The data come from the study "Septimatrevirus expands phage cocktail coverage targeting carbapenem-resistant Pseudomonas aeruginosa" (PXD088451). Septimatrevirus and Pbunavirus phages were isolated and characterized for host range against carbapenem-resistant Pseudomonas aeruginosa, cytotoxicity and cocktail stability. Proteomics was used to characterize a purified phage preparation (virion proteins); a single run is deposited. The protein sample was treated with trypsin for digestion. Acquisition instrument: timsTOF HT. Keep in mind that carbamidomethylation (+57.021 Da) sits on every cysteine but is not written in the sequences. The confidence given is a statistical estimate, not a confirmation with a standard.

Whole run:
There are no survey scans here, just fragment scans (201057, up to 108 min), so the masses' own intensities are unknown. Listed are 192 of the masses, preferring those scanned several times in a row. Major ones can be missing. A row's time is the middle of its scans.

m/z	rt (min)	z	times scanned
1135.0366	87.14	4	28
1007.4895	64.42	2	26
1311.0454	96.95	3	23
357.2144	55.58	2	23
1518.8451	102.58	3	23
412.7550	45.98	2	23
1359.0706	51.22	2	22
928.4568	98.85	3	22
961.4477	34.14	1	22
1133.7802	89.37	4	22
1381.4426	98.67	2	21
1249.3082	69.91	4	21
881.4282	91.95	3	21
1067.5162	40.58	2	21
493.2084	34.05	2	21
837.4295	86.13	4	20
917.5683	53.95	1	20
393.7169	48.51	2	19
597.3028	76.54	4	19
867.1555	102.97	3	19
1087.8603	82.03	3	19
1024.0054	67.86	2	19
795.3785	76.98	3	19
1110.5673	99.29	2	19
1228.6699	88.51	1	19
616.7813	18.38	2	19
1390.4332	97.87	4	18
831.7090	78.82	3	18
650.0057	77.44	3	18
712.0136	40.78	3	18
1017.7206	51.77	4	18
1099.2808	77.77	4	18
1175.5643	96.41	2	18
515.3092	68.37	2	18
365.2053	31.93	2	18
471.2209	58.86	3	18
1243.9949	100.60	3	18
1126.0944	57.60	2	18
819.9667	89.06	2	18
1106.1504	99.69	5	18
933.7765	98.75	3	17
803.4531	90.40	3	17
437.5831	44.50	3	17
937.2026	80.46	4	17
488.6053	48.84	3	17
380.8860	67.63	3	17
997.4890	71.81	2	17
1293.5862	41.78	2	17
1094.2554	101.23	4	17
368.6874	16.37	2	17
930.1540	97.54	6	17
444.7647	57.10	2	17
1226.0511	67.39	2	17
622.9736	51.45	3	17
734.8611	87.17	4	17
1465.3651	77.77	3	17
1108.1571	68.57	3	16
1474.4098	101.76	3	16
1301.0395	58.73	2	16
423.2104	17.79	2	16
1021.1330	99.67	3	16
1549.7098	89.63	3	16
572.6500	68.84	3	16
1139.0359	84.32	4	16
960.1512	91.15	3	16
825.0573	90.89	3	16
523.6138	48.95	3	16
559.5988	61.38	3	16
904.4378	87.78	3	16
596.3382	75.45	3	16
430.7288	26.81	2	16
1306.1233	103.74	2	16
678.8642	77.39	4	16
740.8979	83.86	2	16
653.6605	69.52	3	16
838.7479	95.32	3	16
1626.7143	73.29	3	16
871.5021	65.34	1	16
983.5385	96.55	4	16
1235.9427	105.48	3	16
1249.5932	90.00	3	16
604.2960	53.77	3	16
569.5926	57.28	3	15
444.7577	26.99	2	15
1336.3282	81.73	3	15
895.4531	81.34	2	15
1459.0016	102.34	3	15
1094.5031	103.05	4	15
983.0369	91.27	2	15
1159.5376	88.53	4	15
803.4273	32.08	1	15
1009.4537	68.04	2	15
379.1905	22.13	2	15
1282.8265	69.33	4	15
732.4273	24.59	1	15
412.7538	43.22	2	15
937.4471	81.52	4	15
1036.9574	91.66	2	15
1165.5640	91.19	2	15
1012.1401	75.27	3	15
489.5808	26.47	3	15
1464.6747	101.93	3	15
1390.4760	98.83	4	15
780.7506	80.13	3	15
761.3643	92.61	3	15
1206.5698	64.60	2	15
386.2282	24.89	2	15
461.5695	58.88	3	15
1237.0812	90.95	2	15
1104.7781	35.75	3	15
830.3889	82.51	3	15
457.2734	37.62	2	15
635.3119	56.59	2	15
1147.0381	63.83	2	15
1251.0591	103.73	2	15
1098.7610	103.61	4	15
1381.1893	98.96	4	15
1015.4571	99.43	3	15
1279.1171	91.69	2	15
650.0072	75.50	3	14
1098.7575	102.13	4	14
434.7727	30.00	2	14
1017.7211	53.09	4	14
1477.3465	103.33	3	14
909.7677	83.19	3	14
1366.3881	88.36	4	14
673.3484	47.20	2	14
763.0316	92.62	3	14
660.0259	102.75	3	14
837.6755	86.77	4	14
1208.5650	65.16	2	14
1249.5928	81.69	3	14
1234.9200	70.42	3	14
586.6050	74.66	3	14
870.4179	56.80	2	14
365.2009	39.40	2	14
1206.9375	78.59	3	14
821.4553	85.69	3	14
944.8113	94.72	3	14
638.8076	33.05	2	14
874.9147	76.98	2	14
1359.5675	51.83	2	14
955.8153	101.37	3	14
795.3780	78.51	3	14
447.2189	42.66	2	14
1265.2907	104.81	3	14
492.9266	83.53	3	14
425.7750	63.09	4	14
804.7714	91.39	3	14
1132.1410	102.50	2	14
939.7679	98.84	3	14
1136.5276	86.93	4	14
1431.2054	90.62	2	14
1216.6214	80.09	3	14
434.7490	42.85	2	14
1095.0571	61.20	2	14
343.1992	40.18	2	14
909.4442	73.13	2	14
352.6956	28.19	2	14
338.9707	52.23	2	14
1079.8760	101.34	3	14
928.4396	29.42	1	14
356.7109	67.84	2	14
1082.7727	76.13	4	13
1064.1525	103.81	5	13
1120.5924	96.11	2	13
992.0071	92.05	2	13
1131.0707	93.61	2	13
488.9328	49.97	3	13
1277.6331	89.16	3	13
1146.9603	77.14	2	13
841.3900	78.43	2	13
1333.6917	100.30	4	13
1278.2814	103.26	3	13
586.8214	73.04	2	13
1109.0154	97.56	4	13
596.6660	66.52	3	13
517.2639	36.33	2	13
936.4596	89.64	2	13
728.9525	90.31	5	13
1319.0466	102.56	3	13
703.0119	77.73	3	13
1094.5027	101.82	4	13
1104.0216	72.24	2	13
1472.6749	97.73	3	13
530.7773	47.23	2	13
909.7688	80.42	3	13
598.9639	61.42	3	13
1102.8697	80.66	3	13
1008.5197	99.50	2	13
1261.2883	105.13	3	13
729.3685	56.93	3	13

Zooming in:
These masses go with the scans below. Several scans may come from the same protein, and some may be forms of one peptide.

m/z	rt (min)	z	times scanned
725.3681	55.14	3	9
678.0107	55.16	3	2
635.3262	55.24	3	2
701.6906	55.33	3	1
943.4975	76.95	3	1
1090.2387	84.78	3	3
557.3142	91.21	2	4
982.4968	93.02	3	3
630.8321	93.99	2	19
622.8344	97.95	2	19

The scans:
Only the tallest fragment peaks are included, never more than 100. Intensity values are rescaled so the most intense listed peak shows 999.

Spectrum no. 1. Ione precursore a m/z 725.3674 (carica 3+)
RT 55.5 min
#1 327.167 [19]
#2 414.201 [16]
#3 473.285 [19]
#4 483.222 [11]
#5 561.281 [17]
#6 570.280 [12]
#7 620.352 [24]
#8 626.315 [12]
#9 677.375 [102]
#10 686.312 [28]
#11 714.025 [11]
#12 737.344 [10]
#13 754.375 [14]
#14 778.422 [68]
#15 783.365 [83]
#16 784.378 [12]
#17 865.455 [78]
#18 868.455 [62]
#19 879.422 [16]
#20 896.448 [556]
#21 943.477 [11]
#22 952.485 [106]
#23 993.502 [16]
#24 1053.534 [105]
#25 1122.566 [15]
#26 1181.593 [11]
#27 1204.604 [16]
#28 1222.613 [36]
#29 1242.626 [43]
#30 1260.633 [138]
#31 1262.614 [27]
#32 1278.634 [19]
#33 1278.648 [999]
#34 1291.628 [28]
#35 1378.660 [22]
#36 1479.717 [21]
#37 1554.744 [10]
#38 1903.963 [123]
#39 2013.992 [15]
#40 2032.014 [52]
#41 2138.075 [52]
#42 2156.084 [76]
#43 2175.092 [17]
Marked peaks:
y4: 473.285
y5: 620.352
y6: 677.375
y7: 778.422
y8: 865.455
y9: 952.485
y10: 1053.534
y11: 1181.593
y12: 1278.648
y18: 1903.963
y19: 2032.014
b7: 686.312
b8: 783.365
b9: 896.448
b10: 993.502
b11++: 561.281
b12: 1222.613
b16: 1554.744
y12-H2O: 1260.633
y18-H2O++: 943.477
y19-H2O: 2013.992
b9-NH3: 879.422
b12-H2O: 1204.604
b13-H2O: 1291.628
b14-H2O: 1378.660
b15-H2O: 1479.717
a9: 868.455
int. PQT: 327.167
int. PQTS: 414.201
Peptide call: AAQGDKDPIPQTSSTGFANLR, firm, 99%

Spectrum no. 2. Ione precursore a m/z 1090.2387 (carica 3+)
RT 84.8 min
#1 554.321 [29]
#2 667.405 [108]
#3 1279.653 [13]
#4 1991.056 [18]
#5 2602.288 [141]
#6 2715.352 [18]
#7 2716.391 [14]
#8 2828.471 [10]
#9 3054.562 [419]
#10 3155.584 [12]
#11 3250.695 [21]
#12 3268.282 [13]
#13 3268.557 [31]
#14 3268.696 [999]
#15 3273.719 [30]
Marked peaks:
y25: 2602.288
y27: 2828.471
y29: 3054.562
b5: 554.321
b6: 667.405
b19: 1991.056
p: 3268.696
Peptide call: ITPELIPSPFAAQGDKDPIPQTSSTGFANLR, tentative, 60%

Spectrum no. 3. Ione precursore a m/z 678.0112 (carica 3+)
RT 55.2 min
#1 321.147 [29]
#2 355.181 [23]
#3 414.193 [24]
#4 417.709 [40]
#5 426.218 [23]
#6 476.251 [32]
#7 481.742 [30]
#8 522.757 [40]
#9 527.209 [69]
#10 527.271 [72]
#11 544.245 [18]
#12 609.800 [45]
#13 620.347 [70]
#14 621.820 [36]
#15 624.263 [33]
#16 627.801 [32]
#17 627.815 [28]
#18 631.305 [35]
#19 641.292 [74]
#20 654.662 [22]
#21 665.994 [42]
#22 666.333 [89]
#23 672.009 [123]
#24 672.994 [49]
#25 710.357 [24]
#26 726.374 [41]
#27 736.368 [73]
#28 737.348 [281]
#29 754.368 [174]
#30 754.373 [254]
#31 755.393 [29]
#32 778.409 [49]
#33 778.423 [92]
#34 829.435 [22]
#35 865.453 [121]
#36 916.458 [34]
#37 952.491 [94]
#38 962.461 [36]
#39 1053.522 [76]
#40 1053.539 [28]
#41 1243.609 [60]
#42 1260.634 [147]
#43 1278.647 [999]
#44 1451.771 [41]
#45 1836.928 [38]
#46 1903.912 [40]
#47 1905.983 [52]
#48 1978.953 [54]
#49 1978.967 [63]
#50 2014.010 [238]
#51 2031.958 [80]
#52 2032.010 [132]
Against scan 1, this peptide measures about 142.07 Da lighter. Recurring here: scan 1's y5, y7, y8, y9, y10 and y12. Moved by the same mass: that scan's b7 to 544.245 (b5 here), b8 to 641.292 (b6 here), b9 to 754.373 (b7 here).
Marked peaks:
y5: 620.347
y7: 778.423
y8: 865.453
y9: 952.491
y10: 1053.539
y10++: 527.271
y12: 1278.647
b5: 544.245
b6: 641.292
b6++: 321.147
b7: 754.373
b8++: 426.218
b12++: 627.801
y12-H2O: 1260.634
y12-NH3++: 631.305
b5-NH3: 527.209
b6-NH3: 624.263
b7-H2O: 736.368
b7-NH3: 737.348
b8-NH3++: 417.709
b9-NH3: 962.461
b9-NH3++: 481.742
p-H2O+++: 672.009
p: 2032.010
Peptide call: QGDKDPIPQTSSTGFANLR, firm, 99%

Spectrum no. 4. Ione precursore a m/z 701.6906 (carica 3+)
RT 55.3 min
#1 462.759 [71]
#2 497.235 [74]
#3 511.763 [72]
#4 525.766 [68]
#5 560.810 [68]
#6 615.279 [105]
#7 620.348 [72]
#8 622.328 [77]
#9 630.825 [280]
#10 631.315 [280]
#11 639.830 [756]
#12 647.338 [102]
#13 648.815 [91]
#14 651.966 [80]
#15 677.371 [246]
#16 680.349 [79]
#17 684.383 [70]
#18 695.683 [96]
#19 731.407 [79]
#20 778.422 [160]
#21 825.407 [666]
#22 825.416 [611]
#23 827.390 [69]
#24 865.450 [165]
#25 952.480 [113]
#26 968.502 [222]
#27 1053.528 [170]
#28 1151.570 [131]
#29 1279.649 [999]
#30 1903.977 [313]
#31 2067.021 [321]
Compared with scan 1, this peptide measures about 71.03 Da lighter. Shared peaks include that scan's y5, y6, y7, y8, y9, y10 and y18. Shifted by that mass, divided by the ion's charge: scan 1's b7 to 615.279 (b6 here), b9 to 825.407 (b8 here), b11++ to 525.766 (b10++ here), b12 to 1151.570 (b11 here).
Marked peaks:
y5: 620.348
y6: 677.371
y7: 778.422
y8: 865.450
y9: 952.480
y10: 1053.528
y12++: 639.830
y18: 1903.977
b6: 615.279
b8: 825.407
b10++: 525.766
b11: 1151.570
y12-H2O++: 630.825
y12-NH3++: 631.315
p-H2O+++: 695.683
Peptide call: AQGDKDPIPQTSSTGFANLR, good, 90%

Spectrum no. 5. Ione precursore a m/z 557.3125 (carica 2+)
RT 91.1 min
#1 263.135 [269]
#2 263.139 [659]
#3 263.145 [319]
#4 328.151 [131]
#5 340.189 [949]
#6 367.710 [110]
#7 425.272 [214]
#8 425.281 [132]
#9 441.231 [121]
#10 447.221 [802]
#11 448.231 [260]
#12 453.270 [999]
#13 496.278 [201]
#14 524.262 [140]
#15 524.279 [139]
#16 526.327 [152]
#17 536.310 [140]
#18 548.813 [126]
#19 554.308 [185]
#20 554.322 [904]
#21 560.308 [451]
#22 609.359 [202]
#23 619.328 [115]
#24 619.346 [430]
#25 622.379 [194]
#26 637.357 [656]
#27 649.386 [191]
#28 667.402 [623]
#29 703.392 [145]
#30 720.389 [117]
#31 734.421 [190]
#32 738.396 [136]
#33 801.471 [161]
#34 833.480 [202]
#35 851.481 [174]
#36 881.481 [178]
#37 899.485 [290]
Marked peaks:
y2: 263.139
y4: 447.221
y5: 560.308
y8: 899.485
b4: 441.231
b5: 554.322
b6: 667.402
b8: 851.481
y8-H2O: 881.481
b5-H2O: 536.310
b6-H2O: 649.386
b8-H2O: 833.480
int. TPE: 328.151
int. PEL: 340.189
int. PELI: 453.270
int. PELIPS: 637.357
Peptide call: ITPELIPSPF, firm, 99%

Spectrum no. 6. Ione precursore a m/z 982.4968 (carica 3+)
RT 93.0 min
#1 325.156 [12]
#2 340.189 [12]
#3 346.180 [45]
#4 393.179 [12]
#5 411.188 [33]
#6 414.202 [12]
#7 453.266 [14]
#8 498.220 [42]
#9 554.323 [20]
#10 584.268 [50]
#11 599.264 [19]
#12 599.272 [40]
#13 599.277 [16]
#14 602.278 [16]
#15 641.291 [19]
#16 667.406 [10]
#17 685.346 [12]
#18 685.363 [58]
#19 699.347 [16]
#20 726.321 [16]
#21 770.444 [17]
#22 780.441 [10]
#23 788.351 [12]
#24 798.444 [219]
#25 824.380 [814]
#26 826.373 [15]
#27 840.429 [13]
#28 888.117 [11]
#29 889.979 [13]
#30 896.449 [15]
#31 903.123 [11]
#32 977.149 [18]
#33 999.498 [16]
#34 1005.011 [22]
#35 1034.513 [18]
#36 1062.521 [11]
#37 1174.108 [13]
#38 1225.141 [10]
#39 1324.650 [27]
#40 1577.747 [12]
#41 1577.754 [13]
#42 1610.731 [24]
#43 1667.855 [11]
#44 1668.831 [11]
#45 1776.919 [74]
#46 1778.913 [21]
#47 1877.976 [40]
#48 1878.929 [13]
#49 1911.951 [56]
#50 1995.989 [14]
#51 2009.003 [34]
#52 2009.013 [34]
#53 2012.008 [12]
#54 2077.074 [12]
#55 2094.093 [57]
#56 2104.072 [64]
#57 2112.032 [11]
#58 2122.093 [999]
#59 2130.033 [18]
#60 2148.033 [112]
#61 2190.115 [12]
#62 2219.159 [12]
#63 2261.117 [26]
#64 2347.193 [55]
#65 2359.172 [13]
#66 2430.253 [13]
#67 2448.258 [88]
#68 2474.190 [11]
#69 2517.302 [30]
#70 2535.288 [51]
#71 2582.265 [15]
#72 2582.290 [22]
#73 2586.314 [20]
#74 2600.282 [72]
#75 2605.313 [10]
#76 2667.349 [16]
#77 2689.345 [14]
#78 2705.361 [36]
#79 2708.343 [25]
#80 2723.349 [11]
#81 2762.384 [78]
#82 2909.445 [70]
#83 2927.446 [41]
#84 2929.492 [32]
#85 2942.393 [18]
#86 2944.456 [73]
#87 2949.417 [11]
Marked peaks:
y4: 411.188
y5: 498.220
y6: 599.264
y8: 824.380
y10: 1034.513
y15: 1577.747
y21: 2148.033
y22: 2261.117
y25: 2600.282
b3: 346.180
b6: 685.363
b7: 798.444
b16: 1668.831
b18: 1911.951
b19: 2009.003
b19++: 1005.011
b20: 2122.093
b21: 2219.159
b22: 2347.193
b22++: 1174.108
b23: 2448.258
b24: 2535.288
b26: 2723.349
y4-H2O: 393.179
y21-H2O: 2130.033
y25-H2O: 2582.265
b7-H2O: 780.441
b17-H2O: 1778.913
b20-H2O: 2104.072
b23-H2O: 2430.253
b24-H2O: 2517.302
b25-NH3: 2605.313
b26-H2O: 2705.361
b27-H2O: 2762.384
a7: 770.444
a20: 2094.093
int. PEL: 340.189
int. PQTS: 414.202
int. PQTSST: 602.278
Peptide call: MITPELIPSPFAAQGDKDPIPQTSSTGF, good, 90%

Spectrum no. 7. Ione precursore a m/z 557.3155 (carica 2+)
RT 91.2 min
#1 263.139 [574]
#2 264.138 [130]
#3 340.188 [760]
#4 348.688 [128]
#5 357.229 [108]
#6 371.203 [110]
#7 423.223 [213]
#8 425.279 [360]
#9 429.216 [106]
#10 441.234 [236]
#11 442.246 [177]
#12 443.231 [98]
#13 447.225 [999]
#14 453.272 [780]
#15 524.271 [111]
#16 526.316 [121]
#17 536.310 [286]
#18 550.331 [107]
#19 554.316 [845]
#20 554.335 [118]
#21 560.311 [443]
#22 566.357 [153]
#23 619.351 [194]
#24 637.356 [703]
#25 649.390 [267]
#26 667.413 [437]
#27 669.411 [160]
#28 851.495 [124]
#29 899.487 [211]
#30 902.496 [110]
Same precursor as scan 5 and at about the same time. Shared peaks include that scan's b4, b5, b6, b8, y2, y4, y5 and y8.
Marked peaks:
y2: 263.139
y4: 447.225
y5: 560.311
y8: 899.487
b4: 441.234
b5: 554.316
b6: 667.413
b8: 851.495
y4-H2O: 429.216
b4-H2O: 423.223
b5-H2O: 536.310
b6-H2O: 649.390
int. PEL: 340.188
int. PELI: 453.272
int. PELIPS: 637.356
Peptide call: ITPELIPSPF, firm, 99%

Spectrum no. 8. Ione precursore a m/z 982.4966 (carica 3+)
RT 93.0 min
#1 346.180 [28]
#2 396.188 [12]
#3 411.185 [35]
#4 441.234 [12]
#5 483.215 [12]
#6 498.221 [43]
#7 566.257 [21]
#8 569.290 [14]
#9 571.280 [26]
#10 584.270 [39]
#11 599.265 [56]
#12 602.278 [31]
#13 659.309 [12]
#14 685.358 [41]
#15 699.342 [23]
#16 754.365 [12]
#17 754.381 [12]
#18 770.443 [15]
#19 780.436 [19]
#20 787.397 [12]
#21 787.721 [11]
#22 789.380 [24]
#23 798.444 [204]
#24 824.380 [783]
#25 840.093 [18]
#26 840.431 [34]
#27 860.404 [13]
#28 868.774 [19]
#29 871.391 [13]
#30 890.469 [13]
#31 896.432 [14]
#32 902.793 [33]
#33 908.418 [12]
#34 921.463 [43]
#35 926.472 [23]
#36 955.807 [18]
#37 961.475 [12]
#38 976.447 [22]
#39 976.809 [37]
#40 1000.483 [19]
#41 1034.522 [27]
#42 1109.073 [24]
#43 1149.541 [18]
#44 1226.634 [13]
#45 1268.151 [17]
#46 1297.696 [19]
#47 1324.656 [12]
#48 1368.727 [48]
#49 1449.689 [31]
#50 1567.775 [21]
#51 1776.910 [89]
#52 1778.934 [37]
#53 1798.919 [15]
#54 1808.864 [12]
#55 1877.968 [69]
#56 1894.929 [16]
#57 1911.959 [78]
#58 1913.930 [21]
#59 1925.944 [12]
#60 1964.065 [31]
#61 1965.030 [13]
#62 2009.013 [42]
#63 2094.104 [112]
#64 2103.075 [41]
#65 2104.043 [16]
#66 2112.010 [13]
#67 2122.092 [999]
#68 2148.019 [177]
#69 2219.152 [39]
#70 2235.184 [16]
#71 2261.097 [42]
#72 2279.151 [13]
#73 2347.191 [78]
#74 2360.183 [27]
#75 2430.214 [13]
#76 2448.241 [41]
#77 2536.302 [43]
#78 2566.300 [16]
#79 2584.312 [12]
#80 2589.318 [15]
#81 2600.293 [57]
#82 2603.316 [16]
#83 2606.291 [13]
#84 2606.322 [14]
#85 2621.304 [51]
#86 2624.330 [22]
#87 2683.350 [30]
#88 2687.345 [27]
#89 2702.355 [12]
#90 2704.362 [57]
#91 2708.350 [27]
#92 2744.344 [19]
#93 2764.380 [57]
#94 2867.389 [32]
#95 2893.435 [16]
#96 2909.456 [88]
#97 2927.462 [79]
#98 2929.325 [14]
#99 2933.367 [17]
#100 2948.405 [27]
The same precursor as scan 6 and at about the same time. Recurring here: scan 6's y4, y5, y6, y8, y10, y21, y22 and y25.
Marked peaks:
y4: 411.185
y5: 498.221
y6: 599.265
y8: 824.380
y10: 1034.522
y11: 1149.541
y14: 1449.689
y15++: 789.380
y17++: 860.404
y21: 2148.019
y22: 2261.097
y25: 2600.293
b3: 346.180
b6: 685.358
b7: 798.444
b11: 1226.634
b12: 1297.696
b13: 1368.727
b18: 1911.959
b19: 2009.013
b20: 2122.092
b21: 2219.152
b22: 2347.191
b23: 2448.241
b24++: 1268.151
y26-H2O: 2683.350
b7-H2O: 780.436
b17-H2O: 1778.934
b17-NH3++: 890.469
b18-NH3: 1894.929
b23-H2O: 2430.214
a20: 2094.104
p-NH3+++: 976.809
int. ITPE: 441.234
int. PQTSST: 602.278
Peptide call: MITPELIPSPFAAQGDKDPIPQTSSTGF, firm, 99%

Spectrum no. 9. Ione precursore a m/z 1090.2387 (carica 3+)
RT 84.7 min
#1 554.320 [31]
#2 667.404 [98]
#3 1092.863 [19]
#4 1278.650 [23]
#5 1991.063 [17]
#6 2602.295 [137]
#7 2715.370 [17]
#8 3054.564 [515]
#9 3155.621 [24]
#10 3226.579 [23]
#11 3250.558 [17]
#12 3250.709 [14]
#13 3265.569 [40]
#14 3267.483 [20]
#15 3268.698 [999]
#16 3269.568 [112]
Compared with scan 7, the neutral mass is about 2155.08 Da heavier. Recurring here: scan 7's b5 and b6. Shifted by that mass: that scan's y4 to 2602.295 (y25 here), y5 to 2715.370 (y26 here), y8 to 3054.564 (y29 here).
Marked peaks:
y12: 1278.650
y25: 2602.295
y26: 2715.370
y29: 3054.564
y30: 3155.621
b5: 554.320
b6: 667.404
b19: 1991.063
p: 3268.698
Peptide call: ITPELIPSPFAAQGDKDPIPQTSSTGFANLR, tentative, 60%

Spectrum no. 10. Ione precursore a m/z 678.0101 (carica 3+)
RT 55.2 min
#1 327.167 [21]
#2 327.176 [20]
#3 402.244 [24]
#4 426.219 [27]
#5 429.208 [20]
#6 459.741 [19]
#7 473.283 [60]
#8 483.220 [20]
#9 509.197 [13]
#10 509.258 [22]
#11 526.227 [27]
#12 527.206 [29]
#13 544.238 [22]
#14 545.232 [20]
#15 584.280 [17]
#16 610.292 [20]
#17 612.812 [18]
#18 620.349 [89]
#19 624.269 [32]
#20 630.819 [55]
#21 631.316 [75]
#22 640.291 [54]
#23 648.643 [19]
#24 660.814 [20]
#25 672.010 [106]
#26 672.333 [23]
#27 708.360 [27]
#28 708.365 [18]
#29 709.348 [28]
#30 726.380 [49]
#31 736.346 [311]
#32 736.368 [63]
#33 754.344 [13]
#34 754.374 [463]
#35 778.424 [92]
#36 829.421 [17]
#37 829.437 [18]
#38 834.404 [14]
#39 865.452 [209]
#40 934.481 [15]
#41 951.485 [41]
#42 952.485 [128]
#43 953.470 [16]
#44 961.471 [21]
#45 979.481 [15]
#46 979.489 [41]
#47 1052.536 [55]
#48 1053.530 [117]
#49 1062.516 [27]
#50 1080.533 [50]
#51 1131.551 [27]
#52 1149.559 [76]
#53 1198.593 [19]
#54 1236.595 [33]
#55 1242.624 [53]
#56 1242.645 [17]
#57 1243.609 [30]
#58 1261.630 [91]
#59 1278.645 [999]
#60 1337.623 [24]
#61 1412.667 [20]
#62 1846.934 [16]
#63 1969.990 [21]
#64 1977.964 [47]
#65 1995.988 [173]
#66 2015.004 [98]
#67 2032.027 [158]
Same precursor as scan 3 and at about the same time. Shared peaks include that scan's b7, b8++, y5, y7, y8, y9, y10 and y12.
Marked peaks:
y3: 402.244
y4: 473.283
y5: 620.349
y7: 778.424
y8: 865.452
y9: 952.485
y10: 1053.530
y12: 1278.645
y17: 1846.934
b4: 429.208
b5: 544.238
b7: 754.374
b8++: 426.219
b9: 979.481
b10: 1080.533
b11++: 584.280
b14: 1412.667
y9-H2O: 934.481
y12-NH3: 1261.630
y12-H2O++: 630.819
y12-NH3++: 631.316
b5-H2O: 526.227
b5-NH3: 527.206
b6-NH3: 624.269
b7-H2O: 736.368
b8-NH3: 834.404
b9-H2O: 961.471
b10-H2O: 1062.516
b11-H2O: 1149.559
b12-H2O: 1236.595
b13-H2O: 1337.623
a7: 726.380
a9: 951.485
a10: 1052.536
p-H2O+++: 672.010
p-NH3+++: 672.333
int. PQT: 327.167
Peptide call: QGDKDPIPQTSSTGFANLR, firm, 99%

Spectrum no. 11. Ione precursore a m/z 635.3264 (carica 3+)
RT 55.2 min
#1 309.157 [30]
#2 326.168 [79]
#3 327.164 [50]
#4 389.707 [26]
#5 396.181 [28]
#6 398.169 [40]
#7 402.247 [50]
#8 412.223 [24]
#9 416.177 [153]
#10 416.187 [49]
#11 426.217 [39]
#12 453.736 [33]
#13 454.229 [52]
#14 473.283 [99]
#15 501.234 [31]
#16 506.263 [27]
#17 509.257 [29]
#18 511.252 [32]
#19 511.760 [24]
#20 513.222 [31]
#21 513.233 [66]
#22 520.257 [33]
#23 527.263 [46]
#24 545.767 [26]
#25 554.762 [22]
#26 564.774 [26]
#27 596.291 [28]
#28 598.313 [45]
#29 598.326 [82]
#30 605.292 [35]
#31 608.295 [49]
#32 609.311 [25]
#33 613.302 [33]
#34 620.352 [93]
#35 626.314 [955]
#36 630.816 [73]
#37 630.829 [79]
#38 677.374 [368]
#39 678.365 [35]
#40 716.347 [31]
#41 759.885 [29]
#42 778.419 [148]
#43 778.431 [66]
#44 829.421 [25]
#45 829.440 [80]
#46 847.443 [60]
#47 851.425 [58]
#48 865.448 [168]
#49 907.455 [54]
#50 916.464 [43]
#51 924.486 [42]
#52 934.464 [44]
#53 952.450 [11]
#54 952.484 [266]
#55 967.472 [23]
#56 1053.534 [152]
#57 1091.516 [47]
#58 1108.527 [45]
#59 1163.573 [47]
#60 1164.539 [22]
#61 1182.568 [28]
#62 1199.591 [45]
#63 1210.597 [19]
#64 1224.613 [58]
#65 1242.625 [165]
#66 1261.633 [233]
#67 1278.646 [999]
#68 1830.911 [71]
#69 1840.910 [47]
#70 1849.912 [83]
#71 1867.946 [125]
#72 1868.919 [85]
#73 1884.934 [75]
Compared with scan 10, this peptide measures about 128.05 Da lighter. The peaks in common include that scan's y3, y4, y5, y7, y8, y10 and y12. Shifted by that mass, divided by the ion's charge: that scan's b5 to 416.177 (b4 here), b7 to 626.314 (b6 here), b9 to 851.425 (b8 here), b10 to 952.484 (b9 here), b11++ to 520.257 (b10++ here).
Marked peaks:
y3: 402.247
y4: 473.283
y5: 620.352
y6: 677.374
y7: 778.419
y8: 865.448
y10: 1053.534
y12: 1278.646
b4: 416.177
b5: 513.233
b6: 626.314
b8: 851.425
b8++: 426.217
b9: 952.484
b10++: 520.257
b14++: 716.347
y8-H2O: 847.443
y11-H2O: 1163.573
y12-H2O++: 630.816
b4-H2O: 398.169
b9-H2O: 934.464
b10-H2O++: 511.252
b11-H2O: 1108.527
b11-H2O++: 554.762
b12-H2O++: 605.292
a9: 924.486
int. PQT-H2O: 309.157
int. PQT: 327.164
int. PQTSS: 501.234
Peptide call: GDKDPIPQTSSTGFANLR, firm, 99%

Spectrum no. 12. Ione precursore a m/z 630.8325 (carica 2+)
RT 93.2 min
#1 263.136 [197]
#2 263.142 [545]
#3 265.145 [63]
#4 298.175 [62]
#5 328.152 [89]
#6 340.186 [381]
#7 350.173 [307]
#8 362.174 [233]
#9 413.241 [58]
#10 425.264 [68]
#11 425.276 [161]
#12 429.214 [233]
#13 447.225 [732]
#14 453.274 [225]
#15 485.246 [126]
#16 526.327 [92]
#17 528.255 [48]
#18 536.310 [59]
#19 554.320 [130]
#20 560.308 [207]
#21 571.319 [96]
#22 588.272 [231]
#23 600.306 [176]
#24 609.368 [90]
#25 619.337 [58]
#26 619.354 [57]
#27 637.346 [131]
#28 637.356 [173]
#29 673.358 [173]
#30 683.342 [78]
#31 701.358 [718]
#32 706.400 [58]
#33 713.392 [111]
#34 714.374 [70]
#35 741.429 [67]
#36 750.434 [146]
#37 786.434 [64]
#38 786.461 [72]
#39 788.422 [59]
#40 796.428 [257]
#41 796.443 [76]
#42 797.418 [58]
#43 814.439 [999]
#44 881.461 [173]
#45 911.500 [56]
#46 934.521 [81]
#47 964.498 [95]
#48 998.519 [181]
Against scan 7, this peptide measures about 147.03 Da heavier. The peaks in common include that scan's y2, y4 and y5. Moved by the same mass: scan 7's b4 to 588.272 (b5 here), b5 to 701.358 (b6 here), b6 to 814.439 (b7 here), b8 to 998.519 (b9 here).
Marked peaks:
y2: 263.142
y3: 350.173
y4: 447.225
y5: 560.308
b3: 362.174
b5: 588.272
b6: 701.358
b7: 814.439
b8: 911.500
b9: 998.519
y4-H2O: 429.214
y8-H2O: 881.461
b3-CH4SO: 298.175
b6-CH4SO: 637.356
b6-H2O: 683.342
b7-H2O: 796.428
b9-CH4SO: 934.521
a6: 673.358
int. TPE: 328.152
int. PEL: 340.186
int. PELI: 453.274
Peptide call: M(ox)ITPELIPSPF, firm, 99%

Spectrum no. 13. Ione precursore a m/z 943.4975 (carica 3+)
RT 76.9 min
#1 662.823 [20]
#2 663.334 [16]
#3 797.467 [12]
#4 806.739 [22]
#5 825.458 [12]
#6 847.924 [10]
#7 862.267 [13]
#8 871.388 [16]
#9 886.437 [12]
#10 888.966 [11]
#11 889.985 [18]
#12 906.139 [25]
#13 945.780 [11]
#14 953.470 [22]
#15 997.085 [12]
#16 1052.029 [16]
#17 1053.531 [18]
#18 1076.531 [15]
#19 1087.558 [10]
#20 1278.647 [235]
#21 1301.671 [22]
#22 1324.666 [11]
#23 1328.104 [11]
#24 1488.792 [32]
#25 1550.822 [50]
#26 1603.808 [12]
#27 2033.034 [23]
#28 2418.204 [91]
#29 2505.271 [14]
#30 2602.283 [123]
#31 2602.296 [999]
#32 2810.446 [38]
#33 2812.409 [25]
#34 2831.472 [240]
Compared with scan 1, the neutral mass is about 654.39 Da heavier. The peaks in common include that scan's y10 and y12. Shifted by that mass: that scan's b9 to 1550.822 (b15 here).
Marked peaks:
y10: 1053.531
y12: 1278.647
y14: 1488.792
y15: 1603.808
y20++: 1052.029
y21++: 1087.558
y23: 2418.204
y24: 2505.271
y25: 2602.283
y25++: 1301.671
b8: 797.467
b15: 1550.822
b21++: 1076.531
b20-H2O: 2033.034
Peptide call: LIPSPFAAQGDKDPIPQTSSTGFANLR, good, 90%

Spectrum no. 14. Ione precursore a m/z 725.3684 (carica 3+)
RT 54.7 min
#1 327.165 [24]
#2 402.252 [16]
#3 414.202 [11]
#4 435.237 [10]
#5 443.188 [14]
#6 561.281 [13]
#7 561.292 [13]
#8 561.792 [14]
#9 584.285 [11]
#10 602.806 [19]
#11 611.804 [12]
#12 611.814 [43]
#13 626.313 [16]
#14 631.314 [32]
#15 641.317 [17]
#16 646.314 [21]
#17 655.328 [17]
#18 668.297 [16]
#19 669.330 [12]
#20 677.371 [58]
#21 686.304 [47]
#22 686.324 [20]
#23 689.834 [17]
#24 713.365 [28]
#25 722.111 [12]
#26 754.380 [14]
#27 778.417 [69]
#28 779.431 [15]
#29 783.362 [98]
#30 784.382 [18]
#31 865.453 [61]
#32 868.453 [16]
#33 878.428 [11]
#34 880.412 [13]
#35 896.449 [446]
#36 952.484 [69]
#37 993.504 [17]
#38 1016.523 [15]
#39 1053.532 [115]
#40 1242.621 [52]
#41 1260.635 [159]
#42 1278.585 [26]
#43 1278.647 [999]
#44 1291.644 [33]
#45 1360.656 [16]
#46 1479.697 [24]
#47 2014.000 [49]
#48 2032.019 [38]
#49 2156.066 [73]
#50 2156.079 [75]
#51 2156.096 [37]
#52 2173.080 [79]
Same precursor as scan 1. Recurring here: that scan's b11++, y6, y7, y8, y9, y10, y12 and y19.
Marked peaks:
y3: 402.252
y6: 677.371
y7: 778.417
y8: 865.453
y9: 952.484
y10: 1053.532
y12: 1278.647
y19: 2032.019
y19++: 1016.523
b5: 443.188
b7: 686.304
b8: 783.362
b9: 896.449
b10: 993.504
b11++: 561.281
b12++: 611.804
b13++: 655.328
y12-H2O: 1260.635
y12-NH3++: 631.314
y19-H2O: 2014.000
b7-H2O: 668.297
b9-H2O: 878.428
b12-H2O++: 602.806
b13-H2O: 1291.644
b13-H2O++: 646.314
b14-H2O++: 689.834
b15-H2O: 1479.697
a9: 868.453
int. PQT: 327.165
Peptide call: AAQGDKDPIPQTSSTGFANLR, firm, 99%

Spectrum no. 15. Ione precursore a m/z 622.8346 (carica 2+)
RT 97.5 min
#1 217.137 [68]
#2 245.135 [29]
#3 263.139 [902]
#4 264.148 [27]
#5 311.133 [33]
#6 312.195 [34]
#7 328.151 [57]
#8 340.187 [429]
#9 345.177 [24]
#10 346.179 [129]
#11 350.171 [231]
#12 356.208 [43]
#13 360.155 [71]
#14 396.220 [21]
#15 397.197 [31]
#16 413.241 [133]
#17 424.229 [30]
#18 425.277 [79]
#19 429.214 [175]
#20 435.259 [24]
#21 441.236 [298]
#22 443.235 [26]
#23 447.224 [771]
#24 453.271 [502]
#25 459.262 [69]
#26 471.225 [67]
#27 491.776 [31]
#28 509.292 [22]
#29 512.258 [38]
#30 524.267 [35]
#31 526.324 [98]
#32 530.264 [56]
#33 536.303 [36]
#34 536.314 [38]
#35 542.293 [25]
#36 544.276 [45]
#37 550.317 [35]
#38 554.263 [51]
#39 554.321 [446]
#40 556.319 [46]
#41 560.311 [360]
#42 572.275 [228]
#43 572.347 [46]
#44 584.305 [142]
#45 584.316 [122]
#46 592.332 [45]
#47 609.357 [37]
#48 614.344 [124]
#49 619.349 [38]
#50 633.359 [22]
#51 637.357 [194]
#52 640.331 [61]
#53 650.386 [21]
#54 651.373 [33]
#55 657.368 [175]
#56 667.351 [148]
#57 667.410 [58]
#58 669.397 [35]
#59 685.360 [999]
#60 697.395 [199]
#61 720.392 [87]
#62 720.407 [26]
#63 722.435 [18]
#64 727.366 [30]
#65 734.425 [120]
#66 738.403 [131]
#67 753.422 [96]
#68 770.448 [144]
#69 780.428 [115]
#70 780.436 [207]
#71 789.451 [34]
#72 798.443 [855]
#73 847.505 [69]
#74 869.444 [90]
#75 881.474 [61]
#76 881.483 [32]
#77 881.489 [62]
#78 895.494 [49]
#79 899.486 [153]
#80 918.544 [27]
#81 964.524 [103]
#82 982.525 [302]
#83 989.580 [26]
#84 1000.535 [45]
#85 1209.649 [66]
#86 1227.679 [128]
Relative to scan 12, this peptide measures about 16.00 Da lighter. Shared peaks include scan 12's y2, y3, y4 and y5. Moved by the same mass: scan 12's b3 to 346.179, b5 to 572.275, b6 to 685.360, b7 to 798.443, b8 to 895.494.
Marked peaks:
y2: 263.139
y3: 350.171
y4: 447.224
y5: 560.311
y8: 899.486
y9: 1000.535
b3: 346.179
b4: 443.235
b5: 572.275
b6: 685.360
b7: 798.443
b8: 895.494
b9: 982.525
y4-H2O: 429.214
y5-H2O: 542.293
y8-H2O: 881.474
b5-H2O: 554.263
b6-H2O: 667.351
b7-H2O: 780.436
b9-H2O: 964.524
a2: 217.137
a6: 657.368
a7: 770.448
int. TPE: 328.151
int. PEL: 340.187
int. ITPE: 441.236
int. PELI: 453.271
int. PELIPS: 637.357
Peptide call: MITPELIPSPF, firm, 99%

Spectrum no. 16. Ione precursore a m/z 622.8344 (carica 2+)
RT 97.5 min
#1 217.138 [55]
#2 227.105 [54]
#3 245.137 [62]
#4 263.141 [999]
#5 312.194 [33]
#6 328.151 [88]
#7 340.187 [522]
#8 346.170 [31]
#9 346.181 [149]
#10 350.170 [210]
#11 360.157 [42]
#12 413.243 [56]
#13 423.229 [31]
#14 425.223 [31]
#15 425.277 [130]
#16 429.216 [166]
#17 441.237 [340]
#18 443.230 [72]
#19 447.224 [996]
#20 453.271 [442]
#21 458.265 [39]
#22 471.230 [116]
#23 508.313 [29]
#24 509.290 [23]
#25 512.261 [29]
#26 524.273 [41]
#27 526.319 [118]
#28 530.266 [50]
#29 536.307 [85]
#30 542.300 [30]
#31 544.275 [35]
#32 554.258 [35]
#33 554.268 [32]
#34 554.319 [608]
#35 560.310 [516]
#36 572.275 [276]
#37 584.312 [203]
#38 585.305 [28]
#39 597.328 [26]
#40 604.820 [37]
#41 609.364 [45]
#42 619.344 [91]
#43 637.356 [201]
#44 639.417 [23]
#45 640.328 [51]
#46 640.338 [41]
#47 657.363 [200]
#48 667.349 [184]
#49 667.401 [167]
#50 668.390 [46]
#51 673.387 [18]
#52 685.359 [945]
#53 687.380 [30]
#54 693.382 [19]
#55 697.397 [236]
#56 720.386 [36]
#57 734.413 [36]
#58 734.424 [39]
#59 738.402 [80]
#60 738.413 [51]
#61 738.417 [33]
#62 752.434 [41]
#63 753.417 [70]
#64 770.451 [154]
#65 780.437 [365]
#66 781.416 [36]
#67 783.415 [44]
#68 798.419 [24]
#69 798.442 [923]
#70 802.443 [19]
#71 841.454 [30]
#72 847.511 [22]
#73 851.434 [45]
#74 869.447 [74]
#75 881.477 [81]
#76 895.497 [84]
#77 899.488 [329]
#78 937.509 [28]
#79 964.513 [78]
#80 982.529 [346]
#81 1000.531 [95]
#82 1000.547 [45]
The same precursor as scan 15 and at about the same time. Recurring here: scan 15's b8, b9, y2, y3, y4, y5, y8 and y9.
Marked peaks:
y2: 263.141
y3: 350.170
y4: 447.224
y5: 560.310
y6: 673.387
y7: 802.443
y8: 899.488
y9: 1000.531
b2: 245.137
b3: 346.181
b4: 443.230
b5: 572.275
b6: 685.359
b7: 798.442
b8: 895.497
b9: 982.529
y4-H2O: 429.216
y5-H2O: 542.300
y8-H2O: 881.477
b4-H2O: 425.223
b5-H2O: 554.268
b6-H2O: 667.349
b7-H2O: 780.437
b9-H2O: 964.513
a2: 217.138
a6: 657.363
a7: 770.451
int. ITP: 312.194
int. TPE: 328.151
int. PEL: 340.187
int. ITPE: 441.237
int. PELI: 453.271
int. PELIPS: 637.356
Peptide call: MITPELIPSPF, firm, 99%

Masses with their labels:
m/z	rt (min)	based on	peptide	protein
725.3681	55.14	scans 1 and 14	AAQGDKDPIPQTSSTGFANLR	Tail fiber protein (A0AB39AI84)
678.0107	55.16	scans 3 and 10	QGDKDPIPQTSSTGFANLR	Tail fiber protein (A0AB39AI84)
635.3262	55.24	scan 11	GDKDPIPQTSSTGFANLR	Tail fiber protein (A0AB39AI84)
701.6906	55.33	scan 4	AQGDKDPIPQTSSTGFANLR	Tail fiber protein (A0AB39AI84)
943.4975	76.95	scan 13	LIPSPFAAQGDKDPIPQTSSTGFANLR	Tail fiber protein (A0AB39AI84)
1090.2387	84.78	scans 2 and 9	ITPELIPSPFAAQGDKDPIPQTSSTGFANLR (uncertain)	Tail fiber protein (A0AB39AI84), if the peptide is right
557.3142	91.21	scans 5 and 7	ITPELIPSPF	Tail fiber protein (A0AB39AI84)
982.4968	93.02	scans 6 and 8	MITPELIPSPFAAQGDKDPIPQTSSTGF	Tail fiber protein (A0AB39AI84)
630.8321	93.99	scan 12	M(ox)ITPELIPSPF	Tail fiber protein (A0AB39AI84)
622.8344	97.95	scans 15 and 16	MITPELIPSPF	Tail fiber protein (A0AB39AI84)

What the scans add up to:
- Scans 1, 3, 4, 5, 6, 7, 8, 10, 11, 12, 13, 14, 15 and 16: 8 peptides of Tail fiber protein (A0AB39AI84, Pseudomonas phage Baskent_P2_ICU). These scans cover residues 1-32 of its 964 residues. Scans 2 and 9 may belong here too.